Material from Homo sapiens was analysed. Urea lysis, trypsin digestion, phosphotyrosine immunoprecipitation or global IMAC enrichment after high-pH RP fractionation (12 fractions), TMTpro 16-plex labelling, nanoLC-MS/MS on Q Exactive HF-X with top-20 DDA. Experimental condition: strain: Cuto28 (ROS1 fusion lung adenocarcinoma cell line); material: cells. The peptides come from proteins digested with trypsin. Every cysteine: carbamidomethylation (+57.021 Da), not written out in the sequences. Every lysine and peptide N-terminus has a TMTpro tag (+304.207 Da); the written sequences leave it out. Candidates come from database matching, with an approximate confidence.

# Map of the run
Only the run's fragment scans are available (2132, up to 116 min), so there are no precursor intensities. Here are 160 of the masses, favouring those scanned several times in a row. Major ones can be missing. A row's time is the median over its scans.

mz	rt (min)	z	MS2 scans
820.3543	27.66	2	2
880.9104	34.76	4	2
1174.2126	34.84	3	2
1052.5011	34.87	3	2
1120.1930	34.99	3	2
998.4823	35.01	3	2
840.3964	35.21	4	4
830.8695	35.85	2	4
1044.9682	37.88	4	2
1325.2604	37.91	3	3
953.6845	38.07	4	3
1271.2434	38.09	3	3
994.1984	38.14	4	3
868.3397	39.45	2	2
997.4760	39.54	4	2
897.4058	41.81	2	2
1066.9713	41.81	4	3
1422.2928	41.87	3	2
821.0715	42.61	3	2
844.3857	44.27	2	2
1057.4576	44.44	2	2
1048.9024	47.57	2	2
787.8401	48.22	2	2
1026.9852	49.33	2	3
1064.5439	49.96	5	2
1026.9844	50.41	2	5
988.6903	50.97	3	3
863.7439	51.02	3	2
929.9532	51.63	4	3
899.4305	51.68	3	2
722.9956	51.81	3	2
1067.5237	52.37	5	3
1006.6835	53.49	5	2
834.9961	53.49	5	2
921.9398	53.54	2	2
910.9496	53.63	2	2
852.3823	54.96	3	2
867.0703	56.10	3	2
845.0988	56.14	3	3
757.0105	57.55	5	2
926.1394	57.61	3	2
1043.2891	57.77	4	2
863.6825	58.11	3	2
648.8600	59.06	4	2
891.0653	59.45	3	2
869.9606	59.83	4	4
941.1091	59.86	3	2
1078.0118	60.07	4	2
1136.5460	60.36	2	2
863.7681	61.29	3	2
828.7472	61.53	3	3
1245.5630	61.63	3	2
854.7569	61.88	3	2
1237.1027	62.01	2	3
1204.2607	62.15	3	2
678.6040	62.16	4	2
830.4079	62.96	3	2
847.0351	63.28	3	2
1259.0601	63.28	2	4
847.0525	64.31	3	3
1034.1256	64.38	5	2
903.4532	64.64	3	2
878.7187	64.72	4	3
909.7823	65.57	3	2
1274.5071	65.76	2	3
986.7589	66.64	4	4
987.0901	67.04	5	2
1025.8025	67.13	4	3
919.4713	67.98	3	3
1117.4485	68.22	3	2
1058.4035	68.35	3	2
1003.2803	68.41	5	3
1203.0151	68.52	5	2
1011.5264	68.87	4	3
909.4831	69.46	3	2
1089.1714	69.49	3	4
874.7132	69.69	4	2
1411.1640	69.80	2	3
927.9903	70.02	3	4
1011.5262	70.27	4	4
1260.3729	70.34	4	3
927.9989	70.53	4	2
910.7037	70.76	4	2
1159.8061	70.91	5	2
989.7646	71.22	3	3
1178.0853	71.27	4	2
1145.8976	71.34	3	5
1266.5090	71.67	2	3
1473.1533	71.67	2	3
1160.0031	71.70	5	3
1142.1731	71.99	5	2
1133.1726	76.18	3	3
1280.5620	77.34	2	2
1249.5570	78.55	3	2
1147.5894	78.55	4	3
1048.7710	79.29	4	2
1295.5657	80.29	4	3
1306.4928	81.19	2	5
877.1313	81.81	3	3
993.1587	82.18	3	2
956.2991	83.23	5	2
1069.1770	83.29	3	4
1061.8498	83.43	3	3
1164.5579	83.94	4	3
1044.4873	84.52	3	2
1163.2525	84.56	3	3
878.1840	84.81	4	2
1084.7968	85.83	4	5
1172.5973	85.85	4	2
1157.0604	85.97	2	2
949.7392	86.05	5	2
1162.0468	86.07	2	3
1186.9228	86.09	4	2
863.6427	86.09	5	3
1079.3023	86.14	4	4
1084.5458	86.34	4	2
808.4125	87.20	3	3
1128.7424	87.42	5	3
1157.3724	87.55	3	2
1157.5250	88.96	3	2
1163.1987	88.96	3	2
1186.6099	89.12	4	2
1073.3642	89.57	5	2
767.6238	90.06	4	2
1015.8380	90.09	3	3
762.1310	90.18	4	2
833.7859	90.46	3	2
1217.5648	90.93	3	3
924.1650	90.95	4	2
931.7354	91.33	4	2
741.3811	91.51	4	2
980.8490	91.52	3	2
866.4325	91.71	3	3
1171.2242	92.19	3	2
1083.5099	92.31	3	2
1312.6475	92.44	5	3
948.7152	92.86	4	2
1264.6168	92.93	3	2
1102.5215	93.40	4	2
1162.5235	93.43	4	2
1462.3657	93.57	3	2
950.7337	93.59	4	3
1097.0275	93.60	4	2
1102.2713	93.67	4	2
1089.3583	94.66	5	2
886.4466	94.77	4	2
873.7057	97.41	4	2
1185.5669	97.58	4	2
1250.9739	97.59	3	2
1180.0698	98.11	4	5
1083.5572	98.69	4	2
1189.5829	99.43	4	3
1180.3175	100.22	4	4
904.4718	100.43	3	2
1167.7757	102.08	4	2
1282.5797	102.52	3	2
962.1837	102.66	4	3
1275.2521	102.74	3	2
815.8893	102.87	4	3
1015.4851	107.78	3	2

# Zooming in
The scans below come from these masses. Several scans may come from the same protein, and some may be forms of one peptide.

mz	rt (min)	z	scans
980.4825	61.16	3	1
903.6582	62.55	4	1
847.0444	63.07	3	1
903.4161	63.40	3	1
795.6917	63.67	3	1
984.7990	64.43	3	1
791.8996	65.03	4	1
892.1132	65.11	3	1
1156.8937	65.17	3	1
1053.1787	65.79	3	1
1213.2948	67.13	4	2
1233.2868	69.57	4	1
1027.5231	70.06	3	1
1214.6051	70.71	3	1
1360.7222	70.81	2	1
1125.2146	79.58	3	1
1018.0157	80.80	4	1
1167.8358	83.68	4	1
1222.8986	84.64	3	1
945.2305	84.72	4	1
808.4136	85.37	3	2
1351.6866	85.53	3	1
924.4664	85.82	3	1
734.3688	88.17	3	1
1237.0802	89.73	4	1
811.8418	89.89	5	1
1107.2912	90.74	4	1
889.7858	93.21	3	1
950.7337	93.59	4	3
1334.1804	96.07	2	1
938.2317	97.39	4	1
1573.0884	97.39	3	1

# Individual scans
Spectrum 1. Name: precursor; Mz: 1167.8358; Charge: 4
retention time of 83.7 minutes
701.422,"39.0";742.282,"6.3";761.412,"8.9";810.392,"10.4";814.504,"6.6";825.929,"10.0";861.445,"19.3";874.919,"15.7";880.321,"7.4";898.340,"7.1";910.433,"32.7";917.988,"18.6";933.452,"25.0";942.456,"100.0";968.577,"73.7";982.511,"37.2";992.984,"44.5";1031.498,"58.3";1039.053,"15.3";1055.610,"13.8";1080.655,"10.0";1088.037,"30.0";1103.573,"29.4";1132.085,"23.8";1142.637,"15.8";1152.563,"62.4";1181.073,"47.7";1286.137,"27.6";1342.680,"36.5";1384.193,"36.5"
Assigned peaks: y3 at 701.42 | y4 at 814.50 | y6 at 968.58 | y7 at 1055.61 | y8 at 1142.64 | y15(2+) at 942.46 | y16(2+) at 992.98 | b4 at 1080.66 | b8(2+) at 810.39 | b9(2+) at 874.92 | b10(2+) at 910.43 | b12(2+) at 1031.50 | b13(2+) at 1088.04 | b14(2+) at 1152.56 | b15(2+) at 1181.07 | b17(2+) at 1286.14 | b18(2+) at 1342.68 | y15-H2O(2+) at 933.45 | b8-H3PO4(2+) at 761.41 | b9-H3PO4(2+) at 825.93 | b10-H3PO4(2+) at 861.45 | b11-H3PO4(2+) at 917.99 | b12-H3PO4(2+) at 982.51 | b13-H3PO4(2+) at 1039.05 | b14-H3PO4(2+) at 1103.57 | b15-H3PO4(2+) at 1132.09 | b19-H2O(2+) at 1384.19
Proposed peptide: KLDDQS(+79.97)EDEALELEGPLITPGSGSIY(+79.97)SSPGLYSK
Confidence: firm

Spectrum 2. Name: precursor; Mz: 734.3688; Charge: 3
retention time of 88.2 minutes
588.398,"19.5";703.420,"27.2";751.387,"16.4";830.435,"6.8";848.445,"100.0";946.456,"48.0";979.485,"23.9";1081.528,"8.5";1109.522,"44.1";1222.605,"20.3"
Assigned peaks: y7 at 751.39 | y8 at 848.45 | y9 at 979.49 | b3 at 588.40 | b4 at 703.42 | b5 at 946.46 | b6 at 1109.52 | b7 at 1222.61 | y8-H2O at 830.44 | a6 at 1081.53
Proposed peptide: GLIDY(+79.97)YLMPSLSTTSR
Confidence: good

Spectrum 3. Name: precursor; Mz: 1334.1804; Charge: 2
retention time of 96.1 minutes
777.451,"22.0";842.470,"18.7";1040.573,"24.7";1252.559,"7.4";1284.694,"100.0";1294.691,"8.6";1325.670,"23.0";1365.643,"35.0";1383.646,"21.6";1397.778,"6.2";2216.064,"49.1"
Assigned peaks: y8 at 842.47 | y10 at 1040.57 | y12 at 1284.69 | y13 at 1397.78 | y19 at 2216.06 | b4 at 777.45 | b8 at 1383.65 | b7-H2O at 1252.56 | b8-H2O at 1365.64 | prec-NH3(2+) at 1325.67
Proposed peptide: FPLDY(+79.97)YSIPFPTPTTPLTGR
Confidence: fair
Competing matches: FPLDYY(+79.97)SIPFPTPTTPLTGR (speculative)
Same sequence; the site is what is uncertain.

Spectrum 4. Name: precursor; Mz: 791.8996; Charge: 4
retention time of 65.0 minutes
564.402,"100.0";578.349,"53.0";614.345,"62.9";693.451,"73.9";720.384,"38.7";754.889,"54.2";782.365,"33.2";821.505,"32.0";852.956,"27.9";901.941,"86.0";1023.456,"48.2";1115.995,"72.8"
Assigned peaks: y2 at 564.40 | y3 at 693.45 | y4 at 821.51 | b3 at 578.35 | b9(2+) at 614.35 | b11(2+) at 720.38 | b14(2+) at 901.94 | b15(2+) at 1023.46 | b17(2+) at 1116.00 | b12-H3PO4(2+) at 754.89 | b14-H3PO4(2+) at 852.96
Proposed peptide: ATTPPNQGRPDS(+79.97)PVY(+79.97)ANLQELK
Confidence: good

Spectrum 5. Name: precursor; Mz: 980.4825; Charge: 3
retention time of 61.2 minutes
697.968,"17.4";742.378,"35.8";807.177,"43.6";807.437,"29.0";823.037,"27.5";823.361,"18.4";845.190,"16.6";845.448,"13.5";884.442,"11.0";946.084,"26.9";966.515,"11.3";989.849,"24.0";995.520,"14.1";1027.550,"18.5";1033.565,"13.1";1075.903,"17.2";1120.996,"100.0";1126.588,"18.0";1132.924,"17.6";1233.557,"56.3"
Assigned peaks: no ion series assigned
Proposed peptide: none found

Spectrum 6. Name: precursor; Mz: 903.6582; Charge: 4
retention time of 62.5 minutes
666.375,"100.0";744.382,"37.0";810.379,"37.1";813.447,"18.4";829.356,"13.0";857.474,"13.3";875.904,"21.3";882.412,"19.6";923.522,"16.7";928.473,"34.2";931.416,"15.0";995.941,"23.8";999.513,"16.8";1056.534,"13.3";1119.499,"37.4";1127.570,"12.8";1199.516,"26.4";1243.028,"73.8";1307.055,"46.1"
Assigned peaks: y6 at 744.38 | y7 at 857.47 | y12(2+) at 810.38 | y13(2+) at 875.90 | y17(2+) at 1119.50 | y18(2+) at 1199.52 | y19(2+) at 1243.03 | y21(2+) at 1307.06 | b3 at 666.38 | b4 at 813.45 | b5 at 928.47 | b6 at 999.51 | b7 at 1056.53 | b8 at 1127.57 | y14-H2O(2+) at 931.42 | y15-NH3(2+) at 995.94
Proposed peptide: TPYFDAGASCTEQEMPRY(+79.97)HELPTLEER
Confidence: good

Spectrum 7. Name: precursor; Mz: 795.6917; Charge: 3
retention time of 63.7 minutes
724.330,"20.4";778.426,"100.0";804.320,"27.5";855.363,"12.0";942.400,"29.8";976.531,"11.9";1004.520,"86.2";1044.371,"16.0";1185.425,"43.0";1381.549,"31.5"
Assigned peaks: y6 at 724.33 | y7 at 855.36 | y8 at 942.40 | y9 at 1185.43 | y11 at 1381.55 | y13(2+) at 804.32 | b5 at 778.43 | b7 at 1004.52 | a7 at 976.53
Proposed peptide: VSGTEPEPVY(+79.97)SMEAADYR
Confidence: good

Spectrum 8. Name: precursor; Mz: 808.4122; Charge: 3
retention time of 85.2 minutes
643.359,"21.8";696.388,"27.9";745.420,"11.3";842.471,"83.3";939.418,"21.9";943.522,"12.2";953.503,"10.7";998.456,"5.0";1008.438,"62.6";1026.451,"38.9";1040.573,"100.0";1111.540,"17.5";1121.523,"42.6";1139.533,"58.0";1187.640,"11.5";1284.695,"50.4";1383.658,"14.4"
Assigned peaks: y7 at 745.42 | y8 at 842.47 | y9 at 943.52 | y10 at 1040.57 | y11 at 1187.64 | y12 at 1284.70 | b3 at 696.39 | b4 at 939.42 | b5 at 1026.45 | b6 at 1139.53 | b8 at 1383.66 | b5-H2O at 1008.44 | b6-H2O at 1121.52 | a5 at 998.46 | a6 at 1111.54
Proposed peptide: LDYY(+79.97)SIPFPTPTTPLTGR
Confidence: tentative
Competing matches: LDY(+79.97)YSIPFPTPTTPLTGR (tentative)
Same sequence; the site is what is uncertain.

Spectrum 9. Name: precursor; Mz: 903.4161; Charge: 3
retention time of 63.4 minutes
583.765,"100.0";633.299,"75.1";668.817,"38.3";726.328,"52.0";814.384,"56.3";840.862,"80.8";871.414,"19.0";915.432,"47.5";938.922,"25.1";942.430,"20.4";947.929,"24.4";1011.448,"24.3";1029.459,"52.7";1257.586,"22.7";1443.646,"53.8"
Assigned peaks: y6 at 814.38 | y7 at 915.43 | y10 at 1257.59 | y12 at 1443.65 | b6 at 942.43 | b7 at 1029.46 | b8(2+) at 583.77 | b9(2+) at 633.30 | b10(2+) at 668.82 | b11(2+) at 726.33 | b13(2+) at 840.86 | b15(2+) at 947.93 | b7-H2O at 1011.45 | b15-H2O(2+) at 938.92
Proposed peptide: CDFGSASHVADNDITPY(+79.97)LVSR
Confidence: good

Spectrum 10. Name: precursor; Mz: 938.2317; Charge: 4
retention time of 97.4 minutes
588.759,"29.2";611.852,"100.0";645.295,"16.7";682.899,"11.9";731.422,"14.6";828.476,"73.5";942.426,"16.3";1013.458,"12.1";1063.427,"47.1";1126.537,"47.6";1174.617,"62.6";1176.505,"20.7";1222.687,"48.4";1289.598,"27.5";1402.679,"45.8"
Assigned peaks: y7 at 731.42 | y8 at 828.48 | y12 at 1222.69 | y12(2+) at 611.85 | y23(2+) at 1174.62 | b6 at 1063.43 | b7 at 1176.51 | b8 at 1289.60 | b9 at 1402.68
Proposed peptide: TPSDY(+79.97)DLLIPPLGEDAFDALPPSLPPPPPPAR
Confidence: tentative

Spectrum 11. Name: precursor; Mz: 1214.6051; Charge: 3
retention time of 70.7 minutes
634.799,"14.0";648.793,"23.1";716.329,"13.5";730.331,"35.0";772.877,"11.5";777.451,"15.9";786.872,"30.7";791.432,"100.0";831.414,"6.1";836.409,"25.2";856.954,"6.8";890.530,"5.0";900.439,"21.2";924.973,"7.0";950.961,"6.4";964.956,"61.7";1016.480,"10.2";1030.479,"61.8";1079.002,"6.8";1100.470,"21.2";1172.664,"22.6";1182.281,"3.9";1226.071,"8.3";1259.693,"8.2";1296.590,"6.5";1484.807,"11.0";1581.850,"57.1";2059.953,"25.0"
Assigned peaks: y3 at 777.45 | y4 at 890.53 | y7 at 1172.66 | y8 at 1259.69 | y10 at 1484.81 | y11 at 1581.85 | y11(2+) at 791.43 | y12(2+) at 856.95 | b7 at 1100.47 | b9 at 1296.59 | b9(2+) at 648.79 | b10(2+) at 730.33 | b11(2+) at 786.87 | b12(2+) at 836.41 | b13(2+) at 900.44 | b14(2+) at 964.96 | b15 at 2059.95 | b15(2+) at 1030.48 | b16(2+) at 1079.00 | b19-H2O(2+) at 1226.07
Proposed peptide: VSGDY(+79.97)GHPVYIVQEMPPQSPANIYYK selected as M+1
Confidence: firm

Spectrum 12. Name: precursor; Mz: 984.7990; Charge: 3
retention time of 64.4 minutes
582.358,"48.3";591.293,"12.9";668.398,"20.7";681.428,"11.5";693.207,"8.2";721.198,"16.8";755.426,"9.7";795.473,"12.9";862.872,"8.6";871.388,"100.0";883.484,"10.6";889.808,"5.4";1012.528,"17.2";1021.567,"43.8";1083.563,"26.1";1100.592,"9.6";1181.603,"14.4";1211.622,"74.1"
Assigned peaks: y2 at 582.36 | y3 at 681.43 | y4 at 795.47 | y6 at 1021.57 | y7 at 1181.60 | y11(2+) at 871.39 | b3 at 668.40 | b4 at 755.43 | b5 at 883.48 | b6 at 1012.53 | b7 at 1083.56 | b8 at 1211.62 | y11-NH3(2+) at 862.87
Proposed peptide: TVYSQEAQPYGY(+79.97)CPENVMK
Confidence: tentative
Competing matches: TVYSQEAQPY(+79.97)GYCPENVMK (tentative)
Same sequence; the site is what is uncertain.

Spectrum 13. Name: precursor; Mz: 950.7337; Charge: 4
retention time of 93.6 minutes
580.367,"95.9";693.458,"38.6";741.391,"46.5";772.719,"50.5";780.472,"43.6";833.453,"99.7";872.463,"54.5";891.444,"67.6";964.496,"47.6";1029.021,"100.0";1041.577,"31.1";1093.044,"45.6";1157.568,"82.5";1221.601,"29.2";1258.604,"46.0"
Assigned peaks: y2 at 580.37 | y3 at 693.46 | y4 at 780.47 | y7 at 1041.58 | b6(2+) at 741.39 | b8(2+) at 833.45 | b10(2+) at 964.50 | b11(2+) at 1029.02 | b12(2+) at 1093.04 | b13(2+) at 1157.57 | b15(2+) at 1258.60
Proposed peptide: EKLCY(+79.97)VALDFEQEMATAASSSSLEK
Confidence: good

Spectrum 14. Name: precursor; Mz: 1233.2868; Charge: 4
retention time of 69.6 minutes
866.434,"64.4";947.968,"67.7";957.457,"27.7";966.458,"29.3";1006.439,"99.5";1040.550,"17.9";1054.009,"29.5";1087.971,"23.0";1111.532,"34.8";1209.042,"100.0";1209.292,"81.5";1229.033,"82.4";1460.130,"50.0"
Assigned peaks: no ion series assigned
Proposed peptide: no reliable match

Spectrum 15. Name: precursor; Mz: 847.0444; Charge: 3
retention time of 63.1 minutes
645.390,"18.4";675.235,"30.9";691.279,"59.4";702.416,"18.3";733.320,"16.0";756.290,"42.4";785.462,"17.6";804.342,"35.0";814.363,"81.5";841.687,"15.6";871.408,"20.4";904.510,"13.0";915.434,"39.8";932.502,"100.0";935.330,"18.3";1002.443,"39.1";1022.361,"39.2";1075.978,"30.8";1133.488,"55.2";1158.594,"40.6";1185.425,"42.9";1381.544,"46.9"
Relative to scan 7, this peptide measures about 154.06 Da heavier. Shared peaks include that scan's y9 and y11. Shifted by that mass: scan 7's b5 to 932.50 (b7 here), b7 to 1158.59 (b9 here).
Assigned peaks: y7 at 935.33 | y8 at 1022.36 | y9 at 1185.43 | y11 at 1381.54 | y11(2+) at 691.28 | b4 at 645.39 | b5 at 702.42 | b7 at 932.50 | b9 at 1158.59 | a7 at 904.51
Proposed peptide: GPVSGTEPEPVYSMEAADY(+79.97)R
Confidence: good

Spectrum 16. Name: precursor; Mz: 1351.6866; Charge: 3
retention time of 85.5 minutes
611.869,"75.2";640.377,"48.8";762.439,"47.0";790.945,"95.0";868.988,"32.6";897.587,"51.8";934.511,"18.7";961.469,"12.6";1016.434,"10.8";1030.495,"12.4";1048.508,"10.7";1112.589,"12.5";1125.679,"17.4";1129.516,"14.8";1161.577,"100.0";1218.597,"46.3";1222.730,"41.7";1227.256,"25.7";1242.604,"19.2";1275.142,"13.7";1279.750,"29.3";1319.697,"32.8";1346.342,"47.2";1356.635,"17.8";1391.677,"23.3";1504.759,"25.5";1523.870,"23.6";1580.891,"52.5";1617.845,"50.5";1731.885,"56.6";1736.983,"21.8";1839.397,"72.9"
Assigned peaks: y5 at 897.59 | y7 at 1125.68 | y8 at 1222.73 | y8(2+) at 611.87 | y9 at 1279.75 | y9(2+) at 640.38 | y11 at 1523.87 | y11(2+) at 762.44 | y12 at 1580.89 | y12(2+) at 790.95 | y14 at 1736.98 | y14(2+) at 868.99 | y15(2+) at 934.51 | y19(2+) at 1218.60 | y20(2+) at 1275.14 | y31(2+) at 1839.40 | b7 at 961.47 | b8 at 1048.51 | b9 at 1161.58 | b11 at 1391.68 | b12 at 1504.76 | b13 at 1617.85 | b14 at 1731.89 | b8-H2O at 1030.50
Proposed peptide: APPCSGSSITEIINPNY(+79.97)MGVGPFGPPMPLHVK
Confidence: firm

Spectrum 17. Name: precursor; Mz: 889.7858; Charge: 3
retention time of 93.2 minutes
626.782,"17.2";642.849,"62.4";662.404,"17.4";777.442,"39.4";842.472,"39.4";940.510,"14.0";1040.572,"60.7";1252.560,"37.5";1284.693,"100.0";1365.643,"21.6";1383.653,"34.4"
Assigned peaks: y8 at 842.47 | y10 at 1040.57 | y12 at 1284.69 | y12(2+) at 642.85 | b4 at 777.44 | b5 at 940.51 | b8 at 1383.65 | b7-H2O at 1252.56 | b8-H2O at 1365.64
Proposed peptide: FPLDYY(+79.97)SIPFPTPTTPLTGR
Confidence: good
Competing matches: FPLDY(+79.97)YSIPFPTPTTPLTGR (speculative)
Same sequence; the site is what is uncertain.

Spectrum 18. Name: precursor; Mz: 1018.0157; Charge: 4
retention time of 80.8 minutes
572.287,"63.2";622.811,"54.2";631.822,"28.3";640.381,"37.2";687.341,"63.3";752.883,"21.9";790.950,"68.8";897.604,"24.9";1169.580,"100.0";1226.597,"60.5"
Compared with scan 16, the neutral mass is about 16.00 Da heavier. Shared peaks include that scan's y9(2+) and y12(2+). Shifted by that mass, divided by the ion's charge: that scan's y19(2+) to 1226.60.
Assigned peaks: y9(2+) at 640.38 | y12(2+) at 790.95 | y18(2+) at 1169.58 | y19(2+) at 1226.60
Proposed peptide: APPCSGSSITEIINPNY(+79.97)M(+15.99)GVGPFGPPMPLHVK
Confidence: tentative

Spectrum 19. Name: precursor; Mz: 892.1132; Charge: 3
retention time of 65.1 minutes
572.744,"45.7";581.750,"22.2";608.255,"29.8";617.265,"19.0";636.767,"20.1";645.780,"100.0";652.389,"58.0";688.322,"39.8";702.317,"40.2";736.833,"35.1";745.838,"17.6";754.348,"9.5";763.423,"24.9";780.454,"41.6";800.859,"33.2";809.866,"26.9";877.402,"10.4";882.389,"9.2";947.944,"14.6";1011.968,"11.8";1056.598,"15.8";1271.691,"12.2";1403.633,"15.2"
Assigned peaks: y3 at 652.39 | y4 at 780.45 | y6 at 1056.60 | y8 at 1271.69 | b6(2+) at 581.75 | b7(2+) at 617.27 | b8(2+) at 645.78 | b9 at 1403.63 | b9(2+) at 702.32 | b10(2+) at 745.84 | b11(2+) at 809.87 | b13(2+) at 947.94 | b14(2+) at 1011.97 | y4-NH3 at 763.42 | b6-H2O(2+) at 572.74 | b7-H2O(2+) at 608.26 | b8-H2O(2+) at 636.77 | b10-H2O(2+) at 736.83 | b11-H2O(2+) at 800.86 | b12-H2O(2+) at 882.39
Proposed peptide: FHY(+79.97)DNTAGISQYLQNSK
Confidence: firm

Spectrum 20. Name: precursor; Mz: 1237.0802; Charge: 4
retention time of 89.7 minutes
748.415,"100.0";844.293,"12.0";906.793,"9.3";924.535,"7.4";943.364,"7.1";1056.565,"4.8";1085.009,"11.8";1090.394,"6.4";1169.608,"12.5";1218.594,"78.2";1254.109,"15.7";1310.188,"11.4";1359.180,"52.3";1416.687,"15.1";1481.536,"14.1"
Assigned peaks: y5 at 924.54 | y15(2+) at 1085.01 | y18(2+) at 1218.59 | y19(2+) at 1254.11 | y21(2+) at 1359.18 | y22(2+) at 1416.69 | b4 at 748.42 | b7 at 1056.57 | PPNYY(+79.97)E internal at 844.29
Proposed peptide: SDLQPPNYY(+79.97)EVM(+15.99)EFDPLAPAVTTEAIY(+79.97)EEIDAHQHK
Confidence: speculative
Competing matches: SDLQPPNY(+79.97)YEVM(+15.99)EFDPLAPAVTTEAIY(+79.97)EEIDAHQHK (speculative)
Same sequence; the site is what is uncertain.

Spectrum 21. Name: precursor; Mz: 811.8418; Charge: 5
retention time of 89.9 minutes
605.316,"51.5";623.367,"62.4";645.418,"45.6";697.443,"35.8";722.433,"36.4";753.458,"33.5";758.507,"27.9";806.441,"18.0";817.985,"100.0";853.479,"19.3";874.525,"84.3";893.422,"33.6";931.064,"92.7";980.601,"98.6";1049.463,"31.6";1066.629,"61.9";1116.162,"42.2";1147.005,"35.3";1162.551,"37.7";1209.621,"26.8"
Assigned peaks: y7 at 1209.62 | y7(2+) at 605.32 | b3 at 645.42 | b4 at 758.51 | b8(2+) at 753.46 | b9(2+) at 817.99 | b10(2+) at 874.53 | b11(2+) at 931.06 | b12(2+) at 980.60 | b14(2+) at 1066.63 | b15(2+) at 1116.16
Proposed peptide: NIILEEGKEILVGDVGQTVDDPY(+79.97)ATFVK
Confidence: good

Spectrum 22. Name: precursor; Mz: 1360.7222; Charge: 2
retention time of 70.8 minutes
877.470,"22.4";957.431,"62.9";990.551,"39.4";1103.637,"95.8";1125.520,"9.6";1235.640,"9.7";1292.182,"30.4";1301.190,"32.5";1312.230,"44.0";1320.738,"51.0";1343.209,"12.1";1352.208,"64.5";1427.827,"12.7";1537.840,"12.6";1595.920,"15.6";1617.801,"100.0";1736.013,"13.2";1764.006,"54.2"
Assigned peaks: y8 at 957.43 | y10 at 1125.52 | y15 at 1617.80 | b6 at 877.47 | b7 at 990.55 | b8 at 1103.64 | b11 at 1427.83 | b13 at 1595.92 | b15 at 1764.01 | b22(2+) at 1301.19 | b21-H2O(2+) at 1235.64 | b22-H2O(2+) at 1292.18 | a15 at 1736.01 | prec-NH3(2+) at 1352.21
Proposed peptide: VSSQGNLIPARPAPAPPLY(+79.97)SSLT
Confidence: good

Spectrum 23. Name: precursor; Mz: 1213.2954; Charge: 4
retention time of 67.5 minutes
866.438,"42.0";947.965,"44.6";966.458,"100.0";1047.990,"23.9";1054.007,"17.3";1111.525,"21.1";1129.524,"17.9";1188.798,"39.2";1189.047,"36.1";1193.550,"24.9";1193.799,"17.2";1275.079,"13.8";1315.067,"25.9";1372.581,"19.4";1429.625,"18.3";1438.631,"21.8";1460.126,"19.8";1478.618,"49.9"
Assigned peaks: y17(2+) at 966.46 | y18(2+) at 1047.99 | y19(2+) at 1129.52 | y20(2+) at 1193.55 | y21(2+) at 1315.07 | y22(2+) at 1372.58 | y24(2+) at 1478.62 | b12(2+) at 866.44 | b13(2+) at 947.97 | b15(2+) at 1054.01 | b16(2+) at 1111.53 | b20(2+) at 1460.13 | prec-H3PO4(4+) at 1188.80 | prec-H3PO4(4+)+i at 1189.05
Proposed peptide: RVPEYYGPYSSQYPDDY(+79.97)QYYPPGVRPESICSMPAYDR
Confidence: speculative
Competing matches: RVPEYYGPYSSQYPDDYQYY(+79.97)PPGVRPESICSMPAYDR (speculative); RVPEYYGPYSSQYPDDYQY(+79.97)YPPGVRPESICSMPAYDR (speculative)
Same sequence; the site is what is uncertain.

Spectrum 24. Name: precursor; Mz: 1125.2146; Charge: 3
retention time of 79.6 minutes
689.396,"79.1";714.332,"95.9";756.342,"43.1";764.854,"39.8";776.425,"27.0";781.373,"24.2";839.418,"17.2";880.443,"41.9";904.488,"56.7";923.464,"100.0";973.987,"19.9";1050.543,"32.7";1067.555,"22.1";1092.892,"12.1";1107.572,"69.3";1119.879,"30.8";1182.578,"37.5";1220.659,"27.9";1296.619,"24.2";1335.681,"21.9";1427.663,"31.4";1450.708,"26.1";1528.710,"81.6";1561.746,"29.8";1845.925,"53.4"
Assigned peaks: y6 at 880.44 | y8 at 1050.54 | y9 at 1107.57 | y10 at 1220.66 | y11 at 1335.68 | y12 at 1450.71 | y14(2+) at 839.42 | y16 at 1845.93 | y16(2+) at 923.46 | y17(2+) at 973.99 | b4 at 689.40 | b5 at 776.43 | b6 at 904.49 | b7 at 1067.56 | b8 at 1182.58 | b9 at 1296.62 | b10 at 1427.66 | b11 at 1528.71 | y13-NH3 at 1561.75 | y13-NH3(2+) at 781.37
Proposed peptide: GPVMSQYDNMTPAVQDDLGGIY(+79.97)VIHLR
Confidence: firm

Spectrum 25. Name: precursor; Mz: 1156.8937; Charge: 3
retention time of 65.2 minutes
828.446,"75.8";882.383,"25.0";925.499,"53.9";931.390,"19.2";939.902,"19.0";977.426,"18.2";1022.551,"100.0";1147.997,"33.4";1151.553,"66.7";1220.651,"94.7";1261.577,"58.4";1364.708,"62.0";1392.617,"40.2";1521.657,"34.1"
Assigned peaks: y7 at 828.45 | y8 at 925.50 | y9 at 1022.55 | y11 at 1220.65 | y13 at 1364.71 | b6 at 977.43 | b9 at 1261.58 | b10 at 1392.62 | b11 at 1521.66
Proposed peptide: GSVADY(+79.97)GNLMENQDLLGSPTPPPPPPHQR
Confidence: good

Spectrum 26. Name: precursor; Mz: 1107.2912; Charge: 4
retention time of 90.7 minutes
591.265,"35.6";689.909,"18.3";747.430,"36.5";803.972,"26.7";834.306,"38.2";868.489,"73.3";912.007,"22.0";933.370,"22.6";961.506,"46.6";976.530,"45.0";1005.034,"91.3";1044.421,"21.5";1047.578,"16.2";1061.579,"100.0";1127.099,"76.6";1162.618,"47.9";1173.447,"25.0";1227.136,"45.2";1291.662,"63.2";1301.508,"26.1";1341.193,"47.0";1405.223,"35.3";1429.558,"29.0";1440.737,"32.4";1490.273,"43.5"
Assigned peaks: y5 at 591.27 | y6 at 834.31 | y7 at 933.37 | b7(2+) at 689.91 | b8(2+) at 747.43 | b9(2+) at 803.97 | b10(2+) at 868.49 | b11(2+) at 912.01 | b12(2+) at 976.53 | b13(2+) at 1005.03 | b14(2+) at 1061.58 | b15(2+) at 1127.10 | b16(2+) at 1162.62 | b17(2+) at 1227.14 | b18(2+) at 1291.66 | b19(2+) at 1341.19 | b20(2+) at 1405.22 | b21(2+) at 1440.74 | b22(2+) at 1490.27 | y9-NH3 at 1173.45 | y10-NH3 at 1301.51 | y11-NH3 at 1429.56
Proposed peptide: DINKVAEDLESEGLMAEEVQAVQQQEVY(+79.97)GMMPR selected as M+1
Confidence: firm

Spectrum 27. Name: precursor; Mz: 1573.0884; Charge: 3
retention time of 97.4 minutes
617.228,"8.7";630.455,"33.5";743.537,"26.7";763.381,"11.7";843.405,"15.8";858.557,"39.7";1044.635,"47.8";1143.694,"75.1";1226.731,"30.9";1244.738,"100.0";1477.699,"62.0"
Assigned peaks: y7 at 763.38 | y14 at 1477.70 | b3 at 630.46 | b4 at 743.54 | b5 at 858.56 | b7 at 1044.64 | b8 at 1143.69 | b9 at 1244.74 | b9-H2O at 1226.73
Proposed peptide: VLLLDGEVTPY(+79.97)ANTNNNAVDCNQVQLPQSDSSLQSLETSV
Confidence: speculative
Competing matches: VLLLDGEVTPYANT(+79.97)NNNAVDCNQVQLPQSDSSLQSLETSV (speculative)
Same sequence; the site is what is uncertain.

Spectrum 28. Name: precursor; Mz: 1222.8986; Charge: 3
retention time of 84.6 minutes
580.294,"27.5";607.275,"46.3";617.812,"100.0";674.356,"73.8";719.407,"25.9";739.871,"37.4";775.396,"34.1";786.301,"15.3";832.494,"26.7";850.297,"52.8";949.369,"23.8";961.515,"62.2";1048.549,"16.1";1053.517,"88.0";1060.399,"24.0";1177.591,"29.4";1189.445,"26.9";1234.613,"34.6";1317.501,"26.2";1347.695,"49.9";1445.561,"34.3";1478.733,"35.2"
Assigned peaks: y5 at 607.28 | y6 at 850.30 | y7 at 949.37 | b6 at 961.52 | b7 at 1048.55 | b8 at 1177.59 | b9 at 1234.61 | b10 at 1347.70 | b11 at 1478.73 | y6-CH4SO at 786.30 | y8-H2O at 1060.40 | y9-NH3 at 1189.45 | y10-NH3 at 1317.50 | y11-NH3 at 1445.56
Proposed peptide: VAEDLESEGLMAEEVQAVQQQEVY(+79.97)GMM(+15.99)PR
Confidence: tentative
Competing matches: VAEDLESEGLMAEEVQAVQQQEVY(+79.97)GM(+15.99)MPR (tentative)
Same sequence; the site is what is uncertain.

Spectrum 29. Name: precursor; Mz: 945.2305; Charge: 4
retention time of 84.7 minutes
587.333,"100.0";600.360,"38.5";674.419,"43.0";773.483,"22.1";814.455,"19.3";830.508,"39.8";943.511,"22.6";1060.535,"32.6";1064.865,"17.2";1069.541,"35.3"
Assigned peaks: y5 at 587.33 | y7 at 814.46 | y8 at 943.51 | b5 at 674.42 | b6 at 773.48 | b7 at 830.51 | b18(2+) at 1069.54 | b18-H2O(2+) at 1060.54
Proposed peptide: GLAAGVGLANACY(+79.97)AIHTLPTQEEIENLPAFPR
Confidence: tentative

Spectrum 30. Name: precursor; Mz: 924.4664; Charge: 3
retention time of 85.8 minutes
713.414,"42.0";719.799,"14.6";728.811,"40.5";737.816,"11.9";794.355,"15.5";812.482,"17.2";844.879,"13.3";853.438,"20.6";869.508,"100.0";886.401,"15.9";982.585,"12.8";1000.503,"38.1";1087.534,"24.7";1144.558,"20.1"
Assigned peaks: y3 at 713.41 | y4 at 812.48 | y5 at 869.51 | y6 at 982.59 | b5 at 853.44 | b6 at 1000.50 | b7 at 1087.53 | b8 at 1144.56
Proposed peptide: FADNTFSGSY(+79.97)ITTIGVDFK
Confidence: fair
Competing matches: FADNTFSGS(+79.97)YITTIGVDFK (speculative)
Same sequence; the site is what is uncertain.

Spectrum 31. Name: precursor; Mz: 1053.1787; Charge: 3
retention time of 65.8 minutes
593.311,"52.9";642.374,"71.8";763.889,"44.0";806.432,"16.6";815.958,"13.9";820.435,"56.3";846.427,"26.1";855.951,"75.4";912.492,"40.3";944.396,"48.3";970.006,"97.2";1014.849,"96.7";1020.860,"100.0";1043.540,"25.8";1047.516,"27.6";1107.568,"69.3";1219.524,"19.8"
Assigned peaks: y5 at 593.31 | y8 at 944.40 | y10 at 1219.52 | b7(2+) at 642.37 | b8(2+) at 763.89 | b9(2+) at 820.44 | b10(2+) at 855.95 | b11(2+) at 912.49 | b12(2+) at 970.01 | b13(2+) at 1043.54 | b14(2+) at 1107.57 | y8-H3PO4 at 846.43
Proposed peptide: KSTGSVDY(+79.97)LALDFQPSS(+79.97)PSPHR
Confidence: good

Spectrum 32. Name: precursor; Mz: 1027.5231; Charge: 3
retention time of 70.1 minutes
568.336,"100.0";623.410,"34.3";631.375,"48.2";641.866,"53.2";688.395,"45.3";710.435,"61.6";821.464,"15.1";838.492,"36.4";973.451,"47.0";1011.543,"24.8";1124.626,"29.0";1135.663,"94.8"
Assigned peaks: y3 at 623.41 | y4 at 710.44 | y5 at 838.49 | y8 at 1135.66 | y8(2+) at 568.34 | y9(2+) at 641.87 | b3 at 631.38 | b4 at 688.40 | b7 at 1011.54 | b8 at 1124.63 | y5-NH3 at 821.46
Proposed peptide: TPQGPPEIY(+79.97)SDTQFPSLQSTAK
Confidence: fair
Competing matches: TPQGPPEIYS(+79.97)DTQFPSLQSTAK (speculative); TPQGPPEIYSDT(+79.97)QFPSLQSTAK (speculative)
Same sequence; the site is what is uncertain.

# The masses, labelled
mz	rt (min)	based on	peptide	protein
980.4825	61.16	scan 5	unlabelled	-
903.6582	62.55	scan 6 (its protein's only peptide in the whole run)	TPYFDAGASCTEQEMPRY(+79.97)HELPTLEER	NECTIN2 (rests on one peptide)
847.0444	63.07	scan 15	GPVSGTEPEPVYSMEAADY(+79.97)R	CTTN
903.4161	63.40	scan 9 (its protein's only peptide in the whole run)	CDFGSASHVADNDITPY(+79.97)LVSR	PRP4K (rests on one peptide)
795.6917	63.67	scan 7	VSGTEPEPVY(+79.97)SMEAADYR	CTTN
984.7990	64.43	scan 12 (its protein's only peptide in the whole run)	TVYSQEAQPYGY(+79.97)CPENVMK (site uncertain)	PATJ (rests on one peptide)
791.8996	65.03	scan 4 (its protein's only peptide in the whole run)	ATTPPNQGRPDS(+79.97)PVY(+79.97)ANLQELK	ARHGAP12 (rests on one peptide)
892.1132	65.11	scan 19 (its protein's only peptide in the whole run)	FHY(+79.97)DNTAGISQYLQNSK	KDR (rests on one peptide)
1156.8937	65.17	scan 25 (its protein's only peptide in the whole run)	GSVADY(+79.97)GNLMENQDLLGSPTPPPPPPHQR	DOCK1 (rests on one peptide)
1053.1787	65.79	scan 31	KSTGSVDY(+79.97)LALDFQPSS(+79.97)PSPHR	GAB2
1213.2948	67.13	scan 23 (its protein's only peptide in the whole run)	RVPEYYGPYSSQYPDDY(+79.97)QYYPPGVRPESICSMPAYDR (only a guess)	PLEKHA6, if the peptide is right (rests on one peptide)
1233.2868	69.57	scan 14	unlabelled	-
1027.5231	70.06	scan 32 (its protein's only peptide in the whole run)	TPQGPPEIY(+79.97)SDTQFPSLQSTAK (site uncertain)	CDV3 (rests on one peptide)
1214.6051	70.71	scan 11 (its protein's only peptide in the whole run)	VSGDY(+79.97)GHPVYIVQEMPPQSPANIYYK selected as M+1	EFNB1 (or a close relative) (rests on one peptide)
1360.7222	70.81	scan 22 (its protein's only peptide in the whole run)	VSSQGNLIPARPAPAPPLY(+79.97)SSLT	ADAM9 (rests on one peptide)
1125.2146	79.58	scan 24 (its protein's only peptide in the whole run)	GPVMSQYDNMTPAVQDDLGGIY(+79.97)VIHLR	ARHGAP32 (rests on one peptide)
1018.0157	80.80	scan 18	APPCSGSSITEIINPNY(+79.97)M(+15.99)GVGPFGPPMPLHVK (uncertain)	INPP5D, if the peptide is right
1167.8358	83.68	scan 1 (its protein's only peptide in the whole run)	KLDDQS(+79.97)EDEALELEGPLITPGSGSIY(+79.97)SSPGLYSK	FERMT2 (rests on one peptide)
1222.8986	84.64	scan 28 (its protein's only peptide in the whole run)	VAEDLESEGLMAEEVQAVQQQEVY(+79.97)GMM(+15.99)PR (site uncertain)	SPTAN1 (rests on one peptide)
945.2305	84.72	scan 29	GLAAGVGLANACY(+79.97)AIHTLPTQEEIENLPAFPR (uncertain)	ROS1, if the peptide is right
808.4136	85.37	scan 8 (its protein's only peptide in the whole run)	LDYY(+79.97)SIPFPTPTTPLTGR (site uncertain)	UBAP2L (rests on one peptide)
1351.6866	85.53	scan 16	APPCSGSSITEIINPNY(+79.97)MGVGPFGPPMPLHVK	INPP5D
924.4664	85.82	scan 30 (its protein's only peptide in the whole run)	FADNTFSGSY(+79.97)ITTIGVDFK (site uncertain)	RAB35 (rests on one peptide)
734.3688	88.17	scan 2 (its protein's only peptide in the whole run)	GLIDY(+79.97)YLMPSLSTTSR	POLI (rests on one peptide)
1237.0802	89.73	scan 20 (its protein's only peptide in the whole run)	SDLQPPNYY(+79.97)EVM(+15.99)EFDPLAPAVTTEAIY(+79.97)EEIDAHQHK (only a guess)	TOM1L1, if the peptide is right (rests on one peptide)
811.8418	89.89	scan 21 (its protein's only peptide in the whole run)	NIILEEGKEILVGDVGQTVDDPY(+79.97)ATFVK	CFL1 (rests on one peptide)
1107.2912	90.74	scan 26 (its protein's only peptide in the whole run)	DINKVAEDLESEGLMAEEVQAVQQQEVY(+79.97)GMMPR selected as M+1	SPTAN1 (rests on one peptide)
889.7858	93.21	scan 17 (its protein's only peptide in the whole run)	FPLDYY(+79.97)SIPFPTPTTPLTGR (site uncertain)	UBAP2L (rests on one peptide)
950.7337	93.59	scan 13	EKLCY(+79.97)VALDFEQEMATAASSSSLEK	ACTG1 (or a close relative)
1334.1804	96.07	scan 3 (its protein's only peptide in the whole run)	FPLDY(+79.97)YSIPFPTPTTPLTGR (site uncertain)	UBAP2L (rests on one peptide)
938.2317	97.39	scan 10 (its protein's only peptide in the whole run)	TPSDY(+79.97)DLLIPPLGEDAFDALPPSLPPPPPPAR (uncertain)	CBLB, if the peptide is right (rests on one peptide)
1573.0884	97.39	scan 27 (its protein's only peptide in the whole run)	VLLLDGEVTPY(+79.97)ANTNNNAVDCNQVQLPQSDSSLQSLETSV (only a guess)	ATP2B4, if the peptide is right (rests on one peptide)

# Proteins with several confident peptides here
- Scans 3, 8 and 17: 2 peptides of Ubiquitin-associated protein 2-like (UBAP2L, Q14157). These scans cover residues 830-849 of its 1087 residues.
- Scans 7 and 15: 2 peptides of Src substrate cortactin (CTTN, Q14247). These scans cover residues 435-454 of its 550 residues.
- Scans 26 and 28: 2 peptides of Spectrin alpha chain, non-erythrocytic 1 (SPTAN1, Q13813). These scans cover residues 1149-1181 of its 2472 residues.